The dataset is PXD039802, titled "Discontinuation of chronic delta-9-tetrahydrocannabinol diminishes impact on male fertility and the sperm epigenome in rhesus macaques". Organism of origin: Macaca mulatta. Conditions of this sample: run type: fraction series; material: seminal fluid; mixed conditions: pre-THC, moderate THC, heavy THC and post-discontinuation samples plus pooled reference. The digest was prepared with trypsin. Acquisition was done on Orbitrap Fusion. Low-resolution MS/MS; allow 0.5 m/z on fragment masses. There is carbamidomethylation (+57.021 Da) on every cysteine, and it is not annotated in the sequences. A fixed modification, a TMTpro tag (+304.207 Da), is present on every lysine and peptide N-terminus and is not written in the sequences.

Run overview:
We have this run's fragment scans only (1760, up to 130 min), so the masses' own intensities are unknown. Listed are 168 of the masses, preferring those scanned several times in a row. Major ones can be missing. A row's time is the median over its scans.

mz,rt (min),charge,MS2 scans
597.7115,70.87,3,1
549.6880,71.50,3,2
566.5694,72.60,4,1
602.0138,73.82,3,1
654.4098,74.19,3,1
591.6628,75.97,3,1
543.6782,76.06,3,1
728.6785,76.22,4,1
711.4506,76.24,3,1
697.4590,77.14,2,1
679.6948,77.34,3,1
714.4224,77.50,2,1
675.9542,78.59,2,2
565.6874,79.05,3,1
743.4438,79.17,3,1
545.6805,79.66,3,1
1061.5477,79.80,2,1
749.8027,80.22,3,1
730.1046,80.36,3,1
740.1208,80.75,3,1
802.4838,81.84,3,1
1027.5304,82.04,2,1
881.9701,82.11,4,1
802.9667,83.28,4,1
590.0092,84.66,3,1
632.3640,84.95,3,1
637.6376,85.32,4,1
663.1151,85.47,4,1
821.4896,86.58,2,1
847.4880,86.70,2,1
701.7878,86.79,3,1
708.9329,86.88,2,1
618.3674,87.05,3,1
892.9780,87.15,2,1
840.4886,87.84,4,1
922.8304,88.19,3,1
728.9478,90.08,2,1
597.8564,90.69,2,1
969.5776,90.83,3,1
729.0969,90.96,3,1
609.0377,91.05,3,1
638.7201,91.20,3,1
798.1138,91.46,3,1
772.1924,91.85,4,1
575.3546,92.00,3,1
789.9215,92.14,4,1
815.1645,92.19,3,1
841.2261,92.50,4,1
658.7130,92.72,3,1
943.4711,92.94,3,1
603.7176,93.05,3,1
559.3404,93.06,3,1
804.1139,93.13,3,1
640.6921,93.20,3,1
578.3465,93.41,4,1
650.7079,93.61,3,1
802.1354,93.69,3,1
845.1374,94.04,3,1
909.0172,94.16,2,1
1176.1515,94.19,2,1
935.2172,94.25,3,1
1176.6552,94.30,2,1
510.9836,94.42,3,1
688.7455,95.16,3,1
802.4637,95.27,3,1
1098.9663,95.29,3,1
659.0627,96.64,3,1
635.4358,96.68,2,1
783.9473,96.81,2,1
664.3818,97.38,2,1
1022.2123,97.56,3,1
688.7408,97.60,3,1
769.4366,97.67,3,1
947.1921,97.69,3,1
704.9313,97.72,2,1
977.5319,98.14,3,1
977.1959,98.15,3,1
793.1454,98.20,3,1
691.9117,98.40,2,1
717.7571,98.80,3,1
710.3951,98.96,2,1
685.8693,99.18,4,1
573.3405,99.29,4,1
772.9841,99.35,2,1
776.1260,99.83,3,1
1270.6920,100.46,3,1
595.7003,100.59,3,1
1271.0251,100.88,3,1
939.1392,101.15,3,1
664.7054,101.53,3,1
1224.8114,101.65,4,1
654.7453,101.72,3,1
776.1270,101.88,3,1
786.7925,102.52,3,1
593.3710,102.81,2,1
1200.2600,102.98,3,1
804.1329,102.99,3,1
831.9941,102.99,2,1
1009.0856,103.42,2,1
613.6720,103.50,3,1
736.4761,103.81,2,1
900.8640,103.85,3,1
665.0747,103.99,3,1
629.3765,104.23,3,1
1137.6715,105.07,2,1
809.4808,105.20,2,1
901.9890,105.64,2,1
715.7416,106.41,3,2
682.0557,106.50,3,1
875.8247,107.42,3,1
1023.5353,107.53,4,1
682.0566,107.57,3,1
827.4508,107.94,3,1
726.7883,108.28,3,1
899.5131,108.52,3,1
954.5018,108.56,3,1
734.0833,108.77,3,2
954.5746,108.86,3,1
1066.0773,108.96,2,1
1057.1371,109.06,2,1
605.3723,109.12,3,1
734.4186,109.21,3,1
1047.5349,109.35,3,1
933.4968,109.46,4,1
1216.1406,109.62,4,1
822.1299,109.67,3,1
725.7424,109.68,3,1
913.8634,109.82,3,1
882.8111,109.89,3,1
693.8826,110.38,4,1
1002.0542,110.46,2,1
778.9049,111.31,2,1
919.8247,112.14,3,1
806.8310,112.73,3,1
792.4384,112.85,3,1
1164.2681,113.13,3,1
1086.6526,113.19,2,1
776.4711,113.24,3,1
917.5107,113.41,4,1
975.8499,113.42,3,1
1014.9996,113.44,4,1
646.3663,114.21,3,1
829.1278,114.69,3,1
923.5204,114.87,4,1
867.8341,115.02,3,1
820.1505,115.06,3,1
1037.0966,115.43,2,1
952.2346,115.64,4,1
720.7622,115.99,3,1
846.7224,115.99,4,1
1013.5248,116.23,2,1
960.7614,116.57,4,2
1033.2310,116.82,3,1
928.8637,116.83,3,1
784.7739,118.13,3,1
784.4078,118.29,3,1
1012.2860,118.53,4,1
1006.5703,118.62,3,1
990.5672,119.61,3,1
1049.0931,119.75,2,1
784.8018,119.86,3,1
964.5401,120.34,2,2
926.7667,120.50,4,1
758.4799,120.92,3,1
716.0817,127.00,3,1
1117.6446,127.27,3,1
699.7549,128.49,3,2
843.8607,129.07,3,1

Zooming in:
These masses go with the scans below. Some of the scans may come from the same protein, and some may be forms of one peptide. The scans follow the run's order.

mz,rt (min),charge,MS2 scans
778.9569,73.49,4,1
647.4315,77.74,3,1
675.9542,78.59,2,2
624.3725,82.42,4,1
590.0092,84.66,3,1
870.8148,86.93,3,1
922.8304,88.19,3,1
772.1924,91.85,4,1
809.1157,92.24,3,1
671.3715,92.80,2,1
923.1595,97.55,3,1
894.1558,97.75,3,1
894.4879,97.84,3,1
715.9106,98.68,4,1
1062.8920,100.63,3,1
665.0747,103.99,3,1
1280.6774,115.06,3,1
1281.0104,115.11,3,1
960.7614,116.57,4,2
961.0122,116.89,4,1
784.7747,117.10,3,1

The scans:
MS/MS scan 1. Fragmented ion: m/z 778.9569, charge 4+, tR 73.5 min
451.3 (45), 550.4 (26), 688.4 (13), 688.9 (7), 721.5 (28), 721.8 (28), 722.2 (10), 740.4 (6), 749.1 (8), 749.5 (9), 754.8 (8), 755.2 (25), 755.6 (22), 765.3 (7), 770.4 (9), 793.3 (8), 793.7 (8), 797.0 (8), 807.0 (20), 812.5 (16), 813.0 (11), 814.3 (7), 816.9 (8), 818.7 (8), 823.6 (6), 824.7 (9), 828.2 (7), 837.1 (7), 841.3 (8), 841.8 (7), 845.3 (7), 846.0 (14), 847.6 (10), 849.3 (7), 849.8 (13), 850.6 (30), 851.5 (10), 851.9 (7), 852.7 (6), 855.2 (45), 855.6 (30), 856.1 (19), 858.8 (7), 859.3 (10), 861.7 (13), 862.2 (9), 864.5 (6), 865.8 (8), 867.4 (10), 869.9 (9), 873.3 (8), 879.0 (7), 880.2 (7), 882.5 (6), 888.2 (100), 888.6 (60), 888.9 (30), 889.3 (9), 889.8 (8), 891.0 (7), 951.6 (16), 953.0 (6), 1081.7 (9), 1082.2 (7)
Labelled peaks: 451.3 [y1+]; 550.4 [y2+]; 793.3 [y4+]; 850.6 [y5+]; 951.6 [y6+]; 1081.7 [b16++]; 855.2 [b20+++]; 888.2 [b21+++]; 847.6 [b3-H2O+]; 816.9 [b10++ or y14-H2O++]; 851.5 [y5+ 13C]
First choice: KAGIAHLYGIAGSTNVTGDQVK (high, 99%)

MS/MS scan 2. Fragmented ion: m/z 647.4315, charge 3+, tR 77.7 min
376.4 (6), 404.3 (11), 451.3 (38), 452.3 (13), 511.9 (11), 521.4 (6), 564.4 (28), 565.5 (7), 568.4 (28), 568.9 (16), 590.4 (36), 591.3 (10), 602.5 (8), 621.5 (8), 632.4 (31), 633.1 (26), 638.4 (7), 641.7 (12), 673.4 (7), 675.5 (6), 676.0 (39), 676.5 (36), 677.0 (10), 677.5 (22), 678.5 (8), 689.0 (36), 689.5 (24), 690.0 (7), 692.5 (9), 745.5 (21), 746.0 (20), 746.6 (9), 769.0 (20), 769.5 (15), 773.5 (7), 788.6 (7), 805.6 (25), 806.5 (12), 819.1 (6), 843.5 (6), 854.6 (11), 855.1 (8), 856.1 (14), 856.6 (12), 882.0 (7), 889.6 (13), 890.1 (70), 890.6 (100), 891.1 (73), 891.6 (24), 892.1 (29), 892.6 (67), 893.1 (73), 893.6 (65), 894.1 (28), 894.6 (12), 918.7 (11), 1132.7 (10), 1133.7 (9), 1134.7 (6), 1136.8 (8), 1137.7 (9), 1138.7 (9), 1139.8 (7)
Labelled peaks: 451.3 [y1+]; 564.4 [y2+]; 677.5 [y3+]; 805.6 [y4+]; 918.7 [y5+]; 676.0 [y6++]; 769.0 [y8++]; 404.3 [b1+]; 590.4 [b3+]; 511.9 [b4++]; 568.4 [b5++]; 632.4 [b6++]; 689.0 [b7++]; 745.5 [b8++]; 788.6 [y4-NH3+]; 376.4 [a1+]; 641.7 [precursor-H2O+++]; 452.3 [y1+ 13C]; 565.5 [y2+ 13C]; 591.3 [b3+ 13C]; 678.5 [y3+ 13C]; 806.5 [y4+ 13C]
First choice: VADKIQLIK (high, 99%)

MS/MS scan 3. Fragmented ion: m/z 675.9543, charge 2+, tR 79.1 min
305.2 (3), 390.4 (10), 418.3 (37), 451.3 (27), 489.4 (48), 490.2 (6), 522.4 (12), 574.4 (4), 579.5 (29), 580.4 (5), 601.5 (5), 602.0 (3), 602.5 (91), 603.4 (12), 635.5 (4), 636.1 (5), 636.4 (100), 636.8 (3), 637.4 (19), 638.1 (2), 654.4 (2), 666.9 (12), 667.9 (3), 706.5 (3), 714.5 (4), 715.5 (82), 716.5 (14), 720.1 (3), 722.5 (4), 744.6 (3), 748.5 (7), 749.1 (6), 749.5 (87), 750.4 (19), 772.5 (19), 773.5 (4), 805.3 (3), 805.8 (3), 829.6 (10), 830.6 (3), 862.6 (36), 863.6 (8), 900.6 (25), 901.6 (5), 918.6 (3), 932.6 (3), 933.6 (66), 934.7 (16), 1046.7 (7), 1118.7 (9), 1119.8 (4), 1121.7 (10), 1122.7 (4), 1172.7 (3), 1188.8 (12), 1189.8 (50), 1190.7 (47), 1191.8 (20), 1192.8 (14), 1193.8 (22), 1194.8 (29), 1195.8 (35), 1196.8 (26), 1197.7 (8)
Labelled peaks: 451.3 [y1+]; 522.4 [y2+]; 579.5 [y3+]; 636.4 [y4+]; 749.5 [y5+]; 862.6 [y6+]; 933.6 [y7+]; 418.3 [b1+]; 489.4 [b2+]; 602.5 [b3+]; 715.5 [b4+]; 772.5 [b5+]; 829.6 [b6+]; 900.6 [b7+]; 390.4 [a1+]; 574.4 [a3+]; 744.6 [a5+]; 666.9 [precursor-H2O++]; 490.2 [b2+ 13C]; 580.4 [y3+ 13C]; 603.4 [b3+ 13C]; 716.5 [b4+ 13C]; 750.4 [y5+ 13C]; 773.5 [b5+ 13C]; 830.6 [b6+ 13C]; 863.6 [y6+ 13C]; 901.6 [b7+ 13C]; 934.7 [y7+ 13C]
First choice: LAILGGAK (high, 99%)

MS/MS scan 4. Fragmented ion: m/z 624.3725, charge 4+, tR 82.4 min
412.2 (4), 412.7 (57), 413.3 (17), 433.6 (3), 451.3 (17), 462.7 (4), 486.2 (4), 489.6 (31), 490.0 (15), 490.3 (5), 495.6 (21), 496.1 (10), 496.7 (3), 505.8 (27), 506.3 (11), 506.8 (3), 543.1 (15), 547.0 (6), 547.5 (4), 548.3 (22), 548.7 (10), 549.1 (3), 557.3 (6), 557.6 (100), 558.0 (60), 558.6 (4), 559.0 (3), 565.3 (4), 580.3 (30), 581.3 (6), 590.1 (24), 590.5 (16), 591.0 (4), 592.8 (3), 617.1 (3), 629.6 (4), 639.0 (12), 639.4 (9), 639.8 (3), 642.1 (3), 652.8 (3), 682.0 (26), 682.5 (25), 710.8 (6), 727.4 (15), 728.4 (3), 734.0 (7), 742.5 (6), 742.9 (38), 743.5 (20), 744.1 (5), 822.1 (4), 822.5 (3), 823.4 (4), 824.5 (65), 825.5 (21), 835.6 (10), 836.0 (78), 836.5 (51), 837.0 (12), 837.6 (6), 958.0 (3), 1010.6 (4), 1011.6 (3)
Labelled peaks: 451.3 [y1+]; 580.3 [y2+]; 727.4 [y3+]; 824.5 [y4+]; 412.7 [y4++]; 1010.6 [y5+]; 505.8 [y5++]; 742.9 [b8++]; 836.0 [b9++]; 557.6 [b9+++]; 958.0 [b11++]; 639.4 [b11+++]; 590.1 [y7-H2O++ or b10+++]; 581.3 [y2+ 13C]; 728.4 [y3+ 13C]; 825.5 [y4+ 13C]; 1011.6 [y5+ 13C]
First choice: IKPHVDSVWPFEK (high, 99%)

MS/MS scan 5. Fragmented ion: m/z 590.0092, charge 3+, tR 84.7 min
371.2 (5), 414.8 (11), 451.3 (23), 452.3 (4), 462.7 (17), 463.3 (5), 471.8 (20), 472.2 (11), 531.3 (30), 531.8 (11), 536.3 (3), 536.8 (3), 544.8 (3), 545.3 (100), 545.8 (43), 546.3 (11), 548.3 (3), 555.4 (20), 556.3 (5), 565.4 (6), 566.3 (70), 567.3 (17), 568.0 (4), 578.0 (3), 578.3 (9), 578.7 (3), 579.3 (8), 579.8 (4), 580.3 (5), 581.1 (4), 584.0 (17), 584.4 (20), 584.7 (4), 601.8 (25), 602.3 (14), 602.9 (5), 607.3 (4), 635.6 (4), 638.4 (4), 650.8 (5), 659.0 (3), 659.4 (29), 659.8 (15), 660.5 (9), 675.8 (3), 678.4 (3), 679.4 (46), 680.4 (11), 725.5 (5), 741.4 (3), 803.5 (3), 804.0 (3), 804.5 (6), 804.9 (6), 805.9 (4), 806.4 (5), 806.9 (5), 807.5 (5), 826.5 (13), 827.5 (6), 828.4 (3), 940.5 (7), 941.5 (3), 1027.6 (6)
Labelled peaks: 451.3 [y1+]; 566.3 [y2+]; 679.4 [y3+]; 826.5 [y4+]; 940.5 [y5+]; 1027.6 [y6+]; 607.3 [y7++]; 555.4 [b2+]; 741.4 [b3+]; 414.8 [b4++]; 471.8 [b5++]; 545.3 [b6++]; 601.8 [b7++]; 659.4 [b8++]; 548.3 [y2-H2O+]; 584.4 [precursor-H2O+++]; 452.3 [y1+ 13C]; 556.3 [b2+ 13C]; 567.3 [y2+ 13C]; 680.4 [y3+ 13C]; 827.5 [y4+ 13C]; 941.5 [y5+ 13C]
First choice: LHWSNFLDK (high, 99%)

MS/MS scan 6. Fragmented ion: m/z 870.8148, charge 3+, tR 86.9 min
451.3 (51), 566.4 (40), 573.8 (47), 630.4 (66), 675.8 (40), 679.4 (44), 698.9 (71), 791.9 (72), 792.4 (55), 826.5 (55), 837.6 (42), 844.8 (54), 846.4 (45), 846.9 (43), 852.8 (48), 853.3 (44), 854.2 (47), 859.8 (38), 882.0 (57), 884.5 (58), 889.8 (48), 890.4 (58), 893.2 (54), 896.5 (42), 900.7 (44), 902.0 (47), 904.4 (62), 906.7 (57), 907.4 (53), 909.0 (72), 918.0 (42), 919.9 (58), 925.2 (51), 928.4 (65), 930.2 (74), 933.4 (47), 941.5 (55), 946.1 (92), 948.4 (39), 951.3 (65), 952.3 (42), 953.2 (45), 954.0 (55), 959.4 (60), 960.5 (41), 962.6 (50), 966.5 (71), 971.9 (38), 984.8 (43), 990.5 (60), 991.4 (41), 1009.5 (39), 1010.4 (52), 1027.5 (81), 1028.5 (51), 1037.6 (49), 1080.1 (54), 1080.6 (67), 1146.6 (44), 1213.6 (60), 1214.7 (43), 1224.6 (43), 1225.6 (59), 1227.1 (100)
Labelled peaks: 451.3 [y1+]; 566.4 [y2+]; 679.4 [y3+]; 826.5 [y4+]; 1027.5 [y6+]; 1213.6 [y7+]; 675.8 [y8++]; 896.5 [b5+]; 1009.5 [b6+]; 1146.6 [b7+]; 630.4 [b8++]; 698.9 [b9++]; 791.9 [b10++]; 1080.1 [b15++]; 1028.5 [y6+ 13C]; 1214.7 [y7+ 13C]
First choice: YQATQLHLHWSNFLDK via the M+1 peak (fairly high, 95%)

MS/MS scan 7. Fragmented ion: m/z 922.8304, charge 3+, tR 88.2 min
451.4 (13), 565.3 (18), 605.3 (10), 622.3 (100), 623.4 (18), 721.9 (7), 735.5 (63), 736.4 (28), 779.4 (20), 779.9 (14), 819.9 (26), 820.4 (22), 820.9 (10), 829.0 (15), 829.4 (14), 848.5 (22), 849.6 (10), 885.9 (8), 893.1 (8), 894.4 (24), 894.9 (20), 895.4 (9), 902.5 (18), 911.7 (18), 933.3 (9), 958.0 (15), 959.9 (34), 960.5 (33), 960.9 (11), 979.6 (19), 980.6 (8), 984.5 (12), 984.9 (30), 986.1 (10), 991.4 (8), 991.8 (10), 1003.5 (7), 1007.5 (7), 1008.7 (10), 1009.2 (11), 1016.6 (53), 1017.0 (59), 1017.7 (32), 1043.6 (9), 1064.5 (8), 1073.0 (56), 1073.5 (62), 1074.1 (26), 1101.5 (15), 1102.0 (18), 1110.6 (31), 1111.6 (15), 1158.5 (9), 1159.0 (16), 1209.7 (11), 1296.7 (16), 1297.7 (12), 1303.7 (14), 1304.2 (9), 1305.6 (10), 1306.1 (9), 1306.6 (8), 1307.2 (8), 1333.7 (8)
Labelled peaks: 451.4 [y1+]; 565.3 [y2+]; 622.3 [y3+]; 735.5 [y4+]; 848.5 [y5+]; 979.6 [y6+]; 1110.6 [y7+]; 1209.7 [y8+]; 1296.7 [y9+]; 1333.7 [b9+]; 779.4 [b11++]; 829.0 [b12++]; 894.4 [b13++]; 959.9 [b14++]; 1017.0 [b15++]; 1073.5 [b16++]; 1102.0 [b17++]; 1158.5 [b18++]; 902.5 [b5-H2O+]; 819.9 [b12-H2O++]; 1007.5 [b15-H2O++]; 605.3 [y3-NH3+ or y8++]; 623.4 [y3+ 13C]; 736.4 [y4+ 13C]; 849.6 [y5+ 13C]; 980.6 [y6+ 13C]; 1111.6 [y7+ 13C]; 1297.7 [y9+ 13C]
First choice: QTWTVQNNGHSVMMLLGNK (high, 99%)

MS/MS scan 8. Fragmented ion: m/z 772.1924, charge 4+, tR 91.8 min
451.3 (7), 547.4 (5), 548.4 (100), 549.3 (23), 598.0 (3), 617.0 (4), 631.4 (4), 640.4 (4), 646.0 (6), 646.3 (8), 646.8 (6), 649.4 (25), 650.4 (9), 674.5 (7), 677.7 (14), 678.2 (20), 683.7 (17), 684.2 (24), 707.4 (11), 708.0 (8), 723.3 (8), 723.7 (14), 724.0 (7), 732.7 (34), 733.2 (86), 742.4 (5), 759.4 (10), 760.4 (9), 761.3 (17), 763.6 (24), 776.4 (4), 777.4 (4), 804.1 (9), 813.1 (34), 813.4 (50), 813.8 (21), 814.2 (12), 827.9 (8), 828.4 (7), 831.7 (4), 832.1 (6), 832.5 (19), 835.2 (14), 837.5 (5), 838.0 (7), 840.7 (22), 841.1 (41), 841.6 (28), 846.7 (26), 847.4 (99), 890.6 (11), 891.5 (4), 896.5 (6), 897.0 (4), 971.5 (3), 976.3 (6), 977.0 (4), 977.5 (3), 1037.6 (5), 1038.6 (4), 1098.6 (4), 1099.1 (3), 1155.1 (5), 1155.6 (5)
Labelled peaks: 451.3 [y1+]; 548.4 [y2+]; 649.4 [y3+]; 777.4 [y4+]; 890.6 [y5+]; 1037.6 [y6+]; 896.5 [b10++]; 646.3 [b12+++]; 1098.6 [b14++]; 733.2 [b14+++]; 1155.1 [b15++]; 813.4 [b16+++]; 631.4 [y3-H2O+]; 759.4 [y4-H2O+]; 832.5 [b2-H2O+]; 684.2 [y15+++ or b13+++]; 707.4 [b7++ or y10-H2O++]; 827.9 [b9++ or y12-H2O++]; 549.3 [y2+ 13C]; 650.4 [y3+ 13C]; 891.5 [y5+ 13C]; 1038.6 [y6+ 13C]
First choice: LKGEMMDLQHGSLFLQTPK (high, 99%)

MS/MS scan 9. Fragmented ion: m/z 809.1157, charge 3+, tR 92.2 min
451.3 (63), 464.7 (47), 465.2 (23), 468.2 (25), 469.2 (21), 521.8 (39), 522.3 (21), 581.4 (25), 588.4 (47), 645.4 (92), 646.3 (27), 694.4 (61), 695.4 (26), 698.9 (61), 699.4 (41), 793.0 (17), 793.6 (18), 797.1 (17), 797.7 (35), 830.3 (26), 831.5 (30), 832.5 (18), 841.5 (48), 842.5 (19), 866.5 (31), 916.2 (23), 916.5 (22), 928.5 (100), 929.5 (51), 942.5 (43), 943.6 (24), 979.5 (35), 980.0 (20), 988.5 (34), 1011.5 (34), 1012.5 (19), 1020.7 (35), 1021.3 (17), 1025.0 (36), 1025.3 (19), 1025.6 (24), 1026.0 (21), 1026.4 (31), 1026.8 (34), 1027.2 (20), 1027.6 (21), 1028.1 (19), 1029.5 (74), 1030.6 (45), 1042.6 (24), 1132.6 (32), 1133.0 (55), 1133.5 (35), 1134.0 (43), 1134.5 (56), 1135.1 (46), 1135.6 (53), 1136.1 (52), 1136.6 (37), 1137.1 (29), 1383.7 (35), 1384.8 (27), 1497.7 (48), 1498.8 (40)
Labelled peaks: 451.3 [y1+]; 588.4 [y2+]; 645.4 [y3+]; 831.5 [y4+]; 928.5 [y5+]; 464.7 [y5++]; 1042.6 [y6+]; 521.8 [y6++]; 698.9 [y9++]; 793.0 [y11++]; 866.5 [y12++]; 979.5 [y14++]; 468.2 [b1+]; 581.4 [b2+]; 694.4 [b3+]; 841.5 [b4+]; 942.5 [b5+]; 1029.5 [b6+]; 1383.7 [b9+]; 1497.7 [b10+]; 988.5 [b14++]; 1011.5 [b6-H2O+]; 646.3 [y3+ 13C]; 695.4 [b3+ 13C]; 832.5 [y4+ 13C]; 842.5 [b4+ 13C]; 929.5 [y5+ 13C]; 943.6 [b5+ 13C]; 1012.5 [b6-H2O+ 13C]; 1030.6 [b6+ 13C]; 1384.8 [b9+ 13C]; 1498.8 [b10+ 13C]
First choice: YLLFTSPQENPWGHK (high, 99%)

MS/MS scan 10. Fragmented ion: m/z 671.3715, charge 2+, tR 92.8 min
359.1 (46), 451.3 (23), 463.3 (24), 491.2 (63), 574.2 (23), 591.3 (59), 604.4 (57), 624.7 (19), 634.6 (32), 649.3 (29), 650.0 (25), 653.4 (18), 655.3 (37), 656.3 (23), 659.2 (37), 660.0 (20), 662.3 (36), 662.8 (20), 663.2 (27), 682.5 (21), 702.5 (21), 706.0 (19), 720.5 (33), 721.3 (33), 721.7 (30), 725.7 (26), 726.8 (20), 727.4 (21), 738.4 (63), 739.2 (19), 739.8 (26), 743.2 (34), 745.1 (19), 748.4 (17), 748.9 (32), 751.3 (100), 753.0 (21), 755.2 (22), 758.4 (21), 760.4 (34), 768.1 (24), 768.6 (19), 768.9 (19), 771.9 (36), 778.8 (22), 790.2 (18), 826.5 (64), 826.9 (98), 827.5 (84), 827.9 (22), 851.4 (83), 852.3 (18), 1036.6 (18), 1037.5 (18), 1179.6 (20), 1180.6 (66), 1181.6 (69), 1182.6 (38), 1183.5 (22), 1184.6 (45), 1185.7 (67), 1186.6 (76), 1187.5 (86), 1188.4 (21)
Labelled peaks: 591.3 [y5+]; 738.4 [y6+]; 851.4 [y7+]; 491.2 [b1+]; 604.4 [b2+]; 751.3 [b3+]; 1036.6 [b6+]; 574.2 [y5-NH3+]; 463.3 [a1+]; 662.3 [precursor-H2O++]; 739.2 [y6+ 13C]; 852.3 [y7+ 13C]
First choice: WLFPTSMR (fairly high, 95%)

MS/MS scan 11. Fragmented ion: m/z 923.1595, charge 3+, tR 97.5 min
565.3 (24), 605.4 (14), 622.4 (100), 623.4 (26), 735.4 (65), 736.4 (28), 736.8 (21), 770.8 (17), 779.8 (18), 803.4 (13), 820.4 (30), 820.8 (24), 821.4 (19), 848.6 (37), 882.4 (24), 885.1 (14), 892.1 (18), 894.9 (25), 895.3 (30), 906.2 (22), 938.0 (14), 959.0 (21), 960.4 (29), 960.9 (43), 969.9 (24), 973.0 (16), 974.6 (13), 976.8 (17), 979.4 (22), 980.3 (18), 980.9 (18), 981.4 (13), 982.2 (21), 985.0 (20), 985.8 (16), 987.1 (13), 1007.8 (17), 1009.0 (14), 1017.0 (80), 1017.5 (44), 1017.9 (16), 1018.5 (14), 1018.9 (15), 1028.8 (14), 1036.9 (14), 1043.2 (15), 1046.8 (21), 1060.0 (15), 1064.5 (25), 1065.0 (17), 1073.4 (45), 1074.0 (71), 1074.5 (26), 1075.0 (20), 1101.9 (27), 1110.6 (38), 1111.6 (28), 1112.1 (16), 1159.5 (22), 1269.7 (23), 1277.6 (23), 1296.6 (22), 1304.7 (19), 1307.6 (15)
Relative to scan 7, the neutral mass is about 0.99 Da heavier. The peaks in common include scan 7's b15++, b16++, y2+, y3+, y4+, y5+, y6+ and y7+.
Labelled peaks: 565.3 [y2+]; 622.4 [y3+]; 735.4 [y4+]; 848.6 [y5+]; 979.4 [y6+]; 1110.6 [y7+]; 1277.6 [b8+]; 779.8 [b11++]; 895.3 [b13++]; 960.9 [b14++]; 1017.0 [b15++]; 1074.0 [b16++]; 605.4 [y3-NH3+ or y8++]; 803.4 [y12++ or b4-H2O+]; 623.4 [y3+ 13C]; 980.3 [y6+ 13C]; 1111.6 [y7+ 13C]
First choice: QTWTVQNN(+0.98)GHSVMMLLGNK (fairly high, 85%) or QTWTVQN(+0.98)NGHSVMMLLGNK (very low, 5%)
These differ only in where the modification sits.

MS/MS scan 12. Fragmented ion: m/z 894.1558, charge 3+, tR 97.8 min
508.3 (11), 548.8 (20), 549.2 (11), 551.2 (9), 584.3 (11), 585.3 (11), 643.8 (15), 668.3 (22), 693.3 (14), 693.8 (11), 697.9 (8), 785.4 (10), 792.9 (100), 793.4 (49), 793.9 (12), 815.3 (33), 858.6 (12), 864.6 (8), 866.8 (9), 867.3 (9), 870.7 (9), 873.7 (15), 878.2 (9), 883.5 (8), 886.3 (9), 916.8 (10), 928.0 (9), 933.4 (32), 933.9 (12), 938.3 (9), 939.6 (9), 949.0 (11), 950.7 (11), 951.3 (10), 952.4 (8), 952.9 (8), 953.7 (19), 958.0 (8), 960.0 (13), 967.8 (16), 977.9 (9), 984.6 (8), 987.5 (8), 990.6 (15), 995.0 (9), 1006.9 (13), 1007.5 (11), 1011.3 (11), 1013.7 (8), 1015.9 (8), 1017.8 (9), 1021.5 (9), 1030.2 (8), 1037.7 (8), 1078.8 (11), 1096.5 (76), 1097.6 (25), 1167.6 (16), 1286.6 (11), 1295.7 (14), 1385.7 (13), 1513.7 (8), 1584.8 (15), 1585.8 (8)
Labelled peaks: 508.3 [y2+]; 668.3 [y3+]; 815.3 [y4+]; 886.3 [y5+]; 1096.5 [y7+]; 548.8 [y7++]; 1167.6 [y8+]; 584.3 [y8++]; 1295.7 [y9+]; 697.9 [y10++]; 949.0 [y16++]; 551.2 [b2+]; 785.4 [b4+]; 1286.6 [b10+]; 643.8 [b10++]; 1385.7 [b11+]; 693.3 [b11++]; 1513.7 [b12+]; 1584.8 [b13+]; 792.9 [b13++]; 933.4 [b16++]; 1006.9 [b17++]; 939.6 [y16-H2O++]; 1097.6 [y7+ 13C]; 1585.8 [b13+ 13C]
First choice: FVYAGSNSGVVQAPLAFCGK (high, 99%)

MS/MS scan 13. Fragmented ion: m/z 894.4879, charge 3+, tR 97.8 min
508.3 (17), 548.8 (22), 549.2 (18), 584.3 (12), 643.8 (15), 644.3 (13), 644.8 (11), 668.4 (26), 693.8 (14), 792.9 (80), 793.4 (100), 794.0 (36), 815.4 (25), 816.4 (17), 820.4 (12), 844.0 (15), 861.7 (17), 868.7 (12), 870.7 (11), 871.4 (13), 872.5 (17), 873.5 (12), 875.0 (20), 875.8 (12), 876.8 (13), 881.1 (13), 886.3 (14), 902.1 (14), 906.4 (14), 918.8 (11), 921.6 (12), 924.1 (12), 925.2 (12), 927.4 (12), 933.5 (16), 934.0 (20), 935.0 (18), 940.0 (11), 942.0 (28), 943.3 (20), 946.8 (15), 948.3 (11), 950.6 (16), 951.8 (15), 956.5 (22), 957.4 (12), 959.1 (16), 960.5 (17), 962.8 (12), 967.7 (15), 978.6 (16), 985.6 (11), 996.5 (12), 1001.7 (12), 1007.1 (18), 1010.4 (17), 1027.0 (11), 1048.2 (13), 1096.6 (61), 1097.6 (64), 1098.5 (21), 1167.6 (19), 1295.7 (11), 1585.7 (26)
Labelled peaks: 508.3 [y2+]; 668.4 [y3+]; 815.4 [y4+]; 1096.6 [y7+]; 548.8 [y7++]; 1167.6 [y8+]; 584.3 [y8++]; 1295.7 [y9+]; 876.8 [y14++]; 643.8 [b10++]; 693.8 [b11++]; 793.4 [b13++]; 933.5 [b16++]; 1007.1 [b17++]
First choice: FVYAGSNSGVVQAPLAFCGK via the M+1 peak (low, 45%) or FVYAGSN(+0.98)SGVVQAPLAFCGK (very low, 35%) or something else (very low, 20%)
The 1 Da shift has two readings: isotope or deamidation.

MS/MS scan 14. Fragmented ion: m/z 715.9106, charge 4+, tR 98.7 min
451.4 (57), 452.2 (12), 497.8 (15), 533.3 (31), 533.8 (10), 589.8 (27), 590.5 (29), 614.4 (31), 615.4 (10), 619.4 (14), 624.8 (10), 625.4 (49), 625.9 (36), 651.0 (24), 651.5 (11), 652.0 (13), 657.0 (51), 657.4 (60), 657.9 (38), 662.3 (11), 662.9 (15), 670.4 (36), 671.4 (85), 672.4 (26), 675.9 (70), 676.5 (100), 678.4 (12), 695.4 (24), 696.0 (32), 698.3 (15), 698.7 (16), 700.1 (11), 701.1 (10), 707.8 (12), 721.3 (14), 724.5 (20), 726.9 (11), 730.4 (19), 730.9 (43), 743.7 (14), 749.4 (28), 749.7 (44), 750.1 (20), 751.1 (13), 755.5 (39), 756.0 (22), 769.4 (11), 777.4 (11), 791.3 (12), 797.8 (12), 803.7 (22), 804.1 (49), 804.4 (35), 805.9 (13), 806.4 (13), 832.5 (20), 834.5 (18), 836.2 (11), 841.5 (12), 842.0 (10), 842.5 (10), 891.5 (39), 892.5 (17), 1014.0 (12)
Labelled peaks: 451.4 [y1+]; 614.4 [y2+]; 671.4 [y3+]; 834.5 [y4+]; 891.5 [y5+]; 805.9 [y9++]; 841.5 [y10++]; 625.4 [b9++]; 675.9 [b10++]; 730.4 [b4-H2O+]; 452.2 [y1+ 13C]; 615.4 [y2+ 13C]; 672.4 [y3+ 13C]; 892.5 [y5+ 13C]
First choice: TVENFVALATGEKGYGYK via the M+1 peak (fairly high, 95%)

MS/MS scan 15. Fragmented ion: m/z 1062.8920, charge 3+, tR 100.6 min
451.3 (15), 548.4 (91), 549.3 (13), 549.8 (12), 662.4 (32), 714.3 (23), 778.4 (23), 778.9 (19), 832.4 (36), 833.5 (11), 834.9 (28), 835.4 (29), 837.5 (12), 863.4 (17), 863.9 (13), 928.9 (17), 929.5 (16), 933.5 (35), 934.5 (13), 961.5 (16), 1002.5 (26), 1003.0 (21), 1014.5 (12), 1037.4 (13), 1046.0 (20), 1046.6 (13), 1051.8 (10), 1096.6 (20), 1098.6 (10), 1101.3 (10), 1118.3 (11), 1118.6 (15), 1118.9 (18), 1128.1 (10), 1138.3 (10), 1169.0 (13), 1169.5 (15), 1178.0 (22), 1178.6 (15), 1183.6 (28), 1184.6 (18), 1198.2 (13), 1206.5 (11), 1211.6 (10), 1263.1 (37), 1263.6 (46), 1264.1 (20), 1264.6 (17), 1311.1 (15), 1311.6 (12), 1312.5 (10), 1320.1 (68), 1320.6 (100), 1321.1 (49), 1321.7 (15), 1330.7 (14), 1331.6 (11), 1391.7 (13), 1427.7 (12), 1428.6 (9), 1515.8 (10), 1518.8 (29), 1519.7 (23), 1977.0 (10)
Labelled peaks: 451.3 [y1+]; 548.4 [y2+]; 662.4 [y3+]; 832.4 [y5+]; 933.5 [y6+]; 1096.6 [y7+]; 1183.6 [y8+]; 1330.7 [y9+]; 1518.8 [y11+]; 961.5 [b6+]; 1098.6 [b7+]; 549.8 [b7++]; 1211.6 [b8+]; 1427.7 [b10+]; 714.3 [b10++]; 778.4 [b11++]; 835.4 [b12++]; 863.4 [b13++]; 1002.5 [b15++]; 1046.0 [b16++]; 1178.0 [b18++]; 1206.5 [b19++]; 1263.1 [b20++]; 1320.6 [b21++]; 1118.6 [b17-H2O++]; 1169.0 [b18-H2O++]; 1311.1 [b21-H2O++]; 928.9 [b14++ or y14-H2O++]; 549.3 [y2+ 13C]; 833.5 [y5+ 13C]; 934.5 [y6+ 13C]; 1184.6 [y8+ 13C]; 1331.6 [y9+ 13C]; 1428.6 [b10+ 13C]; 1519.7 [y11+ 13C]
First choice: TPGTWNHITDQIGMFSYTGLNPK (high, 99%)

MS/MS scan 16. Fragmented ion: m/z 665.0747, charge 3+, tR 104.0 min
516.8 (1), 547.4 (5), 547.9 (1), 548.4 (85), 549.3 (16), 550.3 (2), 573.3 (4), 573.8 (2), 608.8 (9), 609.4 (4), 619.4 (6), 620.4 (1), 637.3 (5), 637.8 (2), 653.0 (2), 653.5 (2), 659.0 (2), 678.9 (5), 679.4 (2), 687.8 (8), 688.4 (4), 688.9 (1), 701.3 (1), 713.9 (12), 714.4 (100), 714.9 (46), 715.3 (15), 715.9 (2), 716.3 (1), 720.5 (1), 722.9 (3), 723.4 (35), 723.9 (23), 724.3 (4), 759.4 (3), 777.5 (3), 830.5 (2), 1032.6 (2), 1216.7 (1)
Labelled peaks: 548.4 [y2+]; 619.4 [y3+]; 777.5 [y5+]; 1032.6 [b7+]; 573.3 [b8++]; 1216.7 [b9+]; 608.8 [b9++]; 637.3 [b10++]; 687.8 [b11++]; 723.4 [b12++]; 759.4 [y5-H2O+]; 678.9 [b11-H2O++]; 714.4 [b12-H2O++]; 549.3 [y2+ 13C]; 620.4 [y3+ 13C]
First choice: PVVLFGDLAGTAPK (fairly high, 90%)

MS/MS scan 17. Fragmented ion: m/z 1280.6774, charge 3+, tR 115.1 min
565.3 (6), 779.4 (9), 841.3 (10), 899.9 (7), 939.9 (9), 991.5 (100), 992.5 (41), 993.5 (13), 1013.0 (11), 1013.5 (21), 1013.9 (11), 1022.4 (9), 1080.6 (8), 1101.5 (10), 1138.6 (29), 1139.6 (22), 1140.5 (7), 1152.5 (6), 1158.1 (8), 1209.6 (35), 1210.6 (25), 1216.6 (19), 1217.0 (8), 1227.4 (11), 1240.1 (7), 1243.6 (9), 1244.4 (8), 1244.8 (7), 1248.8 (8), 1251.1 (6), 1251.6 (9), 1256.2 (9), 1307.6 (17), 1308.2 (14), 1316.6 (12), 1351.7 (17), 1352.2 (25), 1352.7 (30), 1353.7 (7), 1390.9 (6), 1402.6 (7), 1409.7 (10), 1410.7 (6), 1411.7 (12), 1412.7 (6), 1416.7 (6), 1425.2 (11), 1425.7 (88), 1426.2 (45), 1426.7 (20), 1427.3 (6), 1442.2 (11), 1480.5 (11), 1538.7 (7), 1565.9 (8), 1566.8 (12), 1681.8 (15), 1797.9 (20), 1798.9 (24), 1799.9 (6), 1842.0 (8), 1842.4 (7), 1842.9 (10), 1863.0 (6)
Labelled peaks: 565.3 [y2+]; 991.5 [y6+]; 1138.6 [y7+]; 1209.6 [y8+]; 1409.7 [y10+]; 1797.9 [y13+]; 899.9 [y13++]; 1080.6 [y16++]; 1101.5 [b6+]; 1565.9 [b10+]; 1022.4 [b14++]; 1152.5 [b16++]; 1216.6 [b17++]; 1316.6 [b19++]; 1425.7 [b21++]; 1013.0 [b14-H2O++]; 1307.6 [b19-NH3++ or b19-H2O++]; 1351.7 [b8+ or b20++]; 992.5 [y6+ 13C]; 1139.6 [y7+ 13C]; 1210.6 [y8+ 13C]; 1410.7 [y10+ 13C]; 1798.9 [y13+ 13C]
First choice: FNVLHWHIVDDQSFPYQSIAFPELSNK (fairly high, 90%)

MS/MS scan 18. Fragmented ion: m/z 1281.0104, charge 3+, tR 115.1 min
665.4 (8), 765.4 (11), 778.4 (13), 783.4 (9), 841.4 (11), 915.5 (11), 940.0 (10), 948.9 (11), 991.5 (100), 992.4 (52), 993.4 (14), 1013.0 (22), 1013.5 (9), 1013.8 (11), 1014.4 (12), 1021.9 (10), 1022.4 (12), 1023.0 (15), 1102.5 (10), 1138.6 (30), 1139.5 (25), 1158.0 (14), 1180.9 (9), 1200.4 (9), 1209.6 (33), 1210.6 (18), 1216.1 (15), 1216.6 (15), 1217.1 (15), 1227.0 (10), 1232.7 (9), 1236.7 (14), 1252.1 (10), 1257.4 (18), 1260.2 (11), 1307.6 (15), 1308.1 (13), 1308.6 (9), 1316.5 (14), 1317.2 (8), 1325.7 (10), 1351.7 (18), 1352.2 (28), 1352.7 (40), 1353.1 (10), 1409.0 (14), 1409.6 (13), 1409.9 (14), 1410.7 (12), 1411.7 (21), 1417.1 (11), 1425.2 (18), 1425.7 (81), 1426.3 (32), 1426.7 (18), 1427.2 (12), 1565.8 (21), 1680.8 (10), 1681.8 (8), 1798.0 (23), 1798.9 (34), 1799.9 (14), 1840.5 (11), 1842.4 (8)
Labelled peaks: 765.4 [y4+]; 991.5 [y6+]; 1138.6 [y7+]; 1209.6 [y8+]; 1798.0 [y13+]; 665.4 [b3+]; 778.4 [b4+]; 915.5 [b5+]; 1351.7 [b8+]; 1565.8 [b10+]; 783.4 [b10++]; 1680.8 [b11+]; 948.9 [b13++]; 1022.4 [b14++]; 1216.6 [b17++]; 1260.2 [b18++]; 1316.5 [b19++]; 1352.2 [b20++]; 1425.7 [b21++]; 940.0 [b13-H2O++]; 1013.5 [b14-H2O++]; 1307.6 [b19-H2O++]; 992.4 [y6+ 13C]; 1139.5 [y7+ 13C]; 1681.8 [b11+ 13C]
First choice: FNVLHWHIVDDQ(+0.98)SFPYQSIAFPELSNK (low, 50%) or FNVLHWHIVDDQSFPYQ(+0.98)SIAFPELSNK (very low, 30%) or something else (very low, 20%)
These differ only in where the modification sits.

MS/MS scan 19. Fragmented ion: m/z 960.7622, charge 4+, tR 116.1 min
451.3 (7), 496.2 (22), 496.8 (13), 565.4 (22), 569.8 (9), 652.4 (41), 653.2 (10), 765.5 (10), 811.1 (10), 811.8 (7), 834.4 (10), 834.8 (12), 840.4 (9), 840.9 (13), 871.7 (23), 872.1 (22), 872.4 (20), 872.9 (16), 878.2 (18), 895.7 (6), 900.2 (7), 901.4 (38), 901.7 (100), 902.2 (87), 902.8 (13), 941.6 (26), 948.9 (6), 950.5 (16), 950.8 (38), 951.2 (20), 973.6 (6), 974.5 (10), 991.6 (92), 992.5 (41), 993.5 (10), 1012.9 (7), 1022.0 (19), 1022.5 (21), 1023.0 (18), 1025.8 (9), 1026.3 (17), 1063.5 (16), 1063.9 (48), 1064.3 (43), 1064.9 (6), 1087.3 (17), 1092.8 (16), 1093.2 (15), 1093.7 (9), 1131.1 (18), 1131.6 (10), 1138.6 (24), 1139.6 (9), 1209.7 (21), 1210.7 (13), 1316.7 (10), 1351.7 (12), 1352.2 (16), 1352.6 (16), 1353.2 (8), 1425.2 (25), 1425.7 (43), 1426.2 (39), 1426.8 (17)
The same neutral mass as scan 17, in a different charge state. Shared peaks include that scan's b14++, b21++, y2+, y6+, y7+ and y8+.
Labelled peaks: 451.3 [y1+]; 565.4 [y2+]; 652.4 [y3+]; 765.5 [y4+]; 991.6 [y6+]; 496.2 [y6++]; 1138.6 [y7+]; 569.8 [y7++]; 1209.7 [y8+]; 948.9 [b13++]; 1022.5 [b14++]; 1352.2 [b20++]; 901.7 [b20+++]; 1425.7 [b21++]; 950.8 [b21+++]; 1063.9 [b24+++]; 973.6 [y6-H2O+]; 1012.9 [b14-H2O++]; 653.2 [y3+ 13C]; 992.5 [y6+ 13C]; 1139.6 [y7+ 13C]; 1210.7 [y8+ 13C]
First choice: FNVLHWHIVDDQSFPYQSIAFPELSNK (high, 99%)

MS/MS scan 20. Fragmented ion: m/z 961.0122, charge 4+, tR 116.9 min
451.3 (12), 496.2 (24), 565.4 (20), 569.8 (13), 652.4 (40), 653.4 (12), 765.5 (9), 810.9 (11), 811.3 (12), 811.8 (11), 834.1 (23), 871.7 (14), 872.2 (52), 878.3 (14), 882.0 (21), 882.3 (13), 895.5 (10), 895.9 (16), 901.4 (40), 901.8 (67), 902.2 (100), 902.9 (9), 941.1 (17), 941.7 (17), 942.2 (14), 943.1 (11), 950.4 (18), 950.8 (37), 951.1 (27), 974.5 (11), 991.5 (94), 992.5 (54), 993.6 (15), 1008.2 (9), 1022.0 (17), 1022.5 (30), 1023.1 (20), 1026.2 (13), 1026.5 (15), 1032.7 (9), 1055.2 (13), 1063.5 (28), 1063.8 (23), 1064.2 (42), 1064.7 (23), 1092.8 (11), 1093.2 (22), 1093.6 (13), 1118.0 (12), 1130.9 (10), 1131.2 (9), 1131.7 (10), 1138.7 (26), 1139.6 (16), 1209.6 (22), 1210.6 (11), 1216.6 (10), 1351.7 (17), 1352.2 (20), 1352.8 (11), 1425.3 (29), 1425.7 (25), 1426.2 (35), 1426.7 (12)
Labelled peaks: 451.3 [y1+]; 565.4 [y2+]; 652.4 [y3+]; 765.5 [y4+]; 991.5 [y6+]; 1138.7 [y7+]; 1209.6 [y8+]; 1022.0 [b14++]; 1216.6 [b17++]; 901.8 [b20+++]; 1425.3 [b21++]; 950.8 [b21+++]; 1063.8 [b24+++]; 974.5 [y6-NH3+]; 1351.7 [b8+ or b20++]; 653.4 [y3+ 13C]; 992.5 [y6+ 13C]; 1139.6 [y7+ 13C]; 1210.6 [y8+ 13C]
First choice: FNVLHWHIVDDQSFPYQSIAFPELSNK via the M+1 peak (low, 55%) or FN(+0.98)VLHWHIVDDQSFPYQSIAFPELSNK (very low, 20%) or FNVLHWHIVDDQ(+0.98)SFPYQSIAFPELSNK (very low, 5%) or FNVLHWHIVDDQSFPYQ(+0.98)SIAFPELSNK (very low, 5%) or something else (very low, 15%)

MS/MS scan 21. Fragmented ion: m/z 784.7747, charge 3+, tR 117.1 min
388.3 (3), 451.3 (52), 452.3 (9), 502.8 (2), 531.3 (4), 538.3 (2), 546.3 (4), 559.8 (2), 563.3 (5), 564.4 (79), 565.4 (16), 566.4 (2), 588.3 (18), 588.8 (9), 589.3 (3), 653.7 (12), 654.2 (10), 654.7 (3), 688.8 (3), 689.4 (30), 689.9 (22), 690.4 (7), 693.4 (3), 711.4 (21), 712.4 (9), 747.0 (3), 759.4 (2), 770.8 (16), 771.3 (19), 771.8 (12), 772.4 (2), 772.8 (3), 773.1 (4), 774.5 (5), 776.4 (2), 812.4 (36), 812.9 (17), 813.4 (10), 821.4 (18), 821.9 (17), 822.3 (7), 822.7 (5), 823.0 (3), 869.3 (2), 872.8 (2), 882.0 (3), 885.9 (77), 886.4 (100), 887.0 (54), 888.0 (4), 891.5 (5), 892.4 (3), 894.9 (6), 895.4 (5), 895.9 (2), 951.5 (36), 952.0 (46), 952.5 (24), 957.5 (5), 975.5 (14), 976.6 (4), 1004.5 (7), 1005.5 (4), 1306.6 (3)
Labelled peaks: 451.3 [y1+]; 564.4 [y2+]; 711.4 [y3+]; 812.4 [y4+]; 975.5 [y5+]; 891.5 [b5+]; 1004.5 [b6+]; 559.8 [b8++]; 588.3 [b9++]; 1306.6 [b10+]; 653.7 [b10++]; 689.4 [b11++]; 771.3 [b12++]; 821.4 [b13++]; 894.9 [b14++]; 952.0 [b15++]; 693.4 [y3-H2O+]; 957.5 [y5-H2O+]; 885.9 [b14-H2O++]; 812.9 [b13-H2O++ or b13-NH3++]; 452.3 [y1+ 13C]; 565.4 [y2+ 13C]; 712.4 [y3+ 13C]; 892.4 [b5+ 13C]; 1005.5 [b6+ 13C]
First choice: VNEMIIGGGMAYTFLK (high, 99%)

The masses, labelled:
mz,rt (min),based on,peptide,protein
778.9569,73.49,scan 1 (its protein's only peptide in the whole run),KAGIAHLYGIAGSTNVTGDQVK,FBP1 (rests on one peptide)
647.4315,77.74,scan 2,VADKIQLIK,PGK2
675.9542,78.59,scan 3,LAILGGAK,PGK2
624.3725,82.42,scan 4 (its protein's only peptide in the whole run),IKPHVDSVWPFEK,VAT1 (rests on one peptide)
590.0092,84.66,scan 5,LHWSNFLDK,CA4
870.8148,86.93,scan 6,YQATQLHLHWSNFLDK via the M+1 peak,CA4
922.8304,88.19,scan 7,QTWTVQNNGHSVMMLLGNK,CA4
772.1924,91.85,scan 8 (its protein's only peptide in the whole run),LKGEMMDLQHGSLFLQTPK,LDHB (rests on one peptide)
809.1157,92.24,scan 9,YLLFTSPQENPWGHK,Amine oxidase (G7MNG0)
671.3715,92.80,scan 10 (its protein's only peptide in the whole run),WLFPTSMR,PPT2 (rests on one peptide)
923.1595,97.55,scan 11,QTWTVQNN(+0.98)GHSVMMLLGNK (site uncertain),CA4
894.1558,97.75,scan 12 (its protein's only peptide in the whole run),FVYAGSNSGVVQAPLAFCGK,SEMA4D (rests on one peptide)
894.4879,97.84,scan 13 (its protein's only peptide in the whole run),FVYAGSNSGVVQAPLAFCGK via the M+1 peak (only a guess),"SEMA4D, if the peptide is right (rests on one peptide)"
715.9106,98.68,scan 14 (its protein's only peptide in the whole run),TVENFVALATGEKGYGYK via the M+1 peak,PPIC (rests on one peptide)
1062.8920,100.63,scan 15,TPGTWNHITDQIGMFSYTGLNPK,GOT1
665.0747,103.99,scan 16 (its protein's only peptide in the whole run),PVVLFGDLAGTAPK,MAN2B2 (rests on one peptide)
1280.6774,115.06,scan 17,FNVLHWHIVDDQSFPYQSIAFPELSNK,HEXB
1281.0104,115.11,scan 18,FNVLHWHIVDDQ(+0.98)SFPYQSIAFPELSNK (only a guess),"HEXB, if the peptide is right"
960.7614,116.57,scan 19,FNVLHWHIVDDQSFPYQSIAFPELSNK,HEXB
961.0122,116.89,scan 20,FNVLHWHIVDDQSFPYQSIAFPELSNK via the M+1 peak (modification uncertain),HEXB
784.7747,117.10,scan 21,VNEMIIGGGMAYTFLK,PGK2

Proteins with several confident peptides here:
- Scans 2, 3 and 21: 3 peptides of Phosphoglycerate kinase (PGK2, F7H0D2). These scans cover residues 189-205 and 211-226 of its 377 residues.
- Scans 5, 6, 7 and 11: 3 peptides of Carbonic anhydrase (CA4, F6PNY6). These scans cover residues 187-205 and 217-232 of its 471 residues.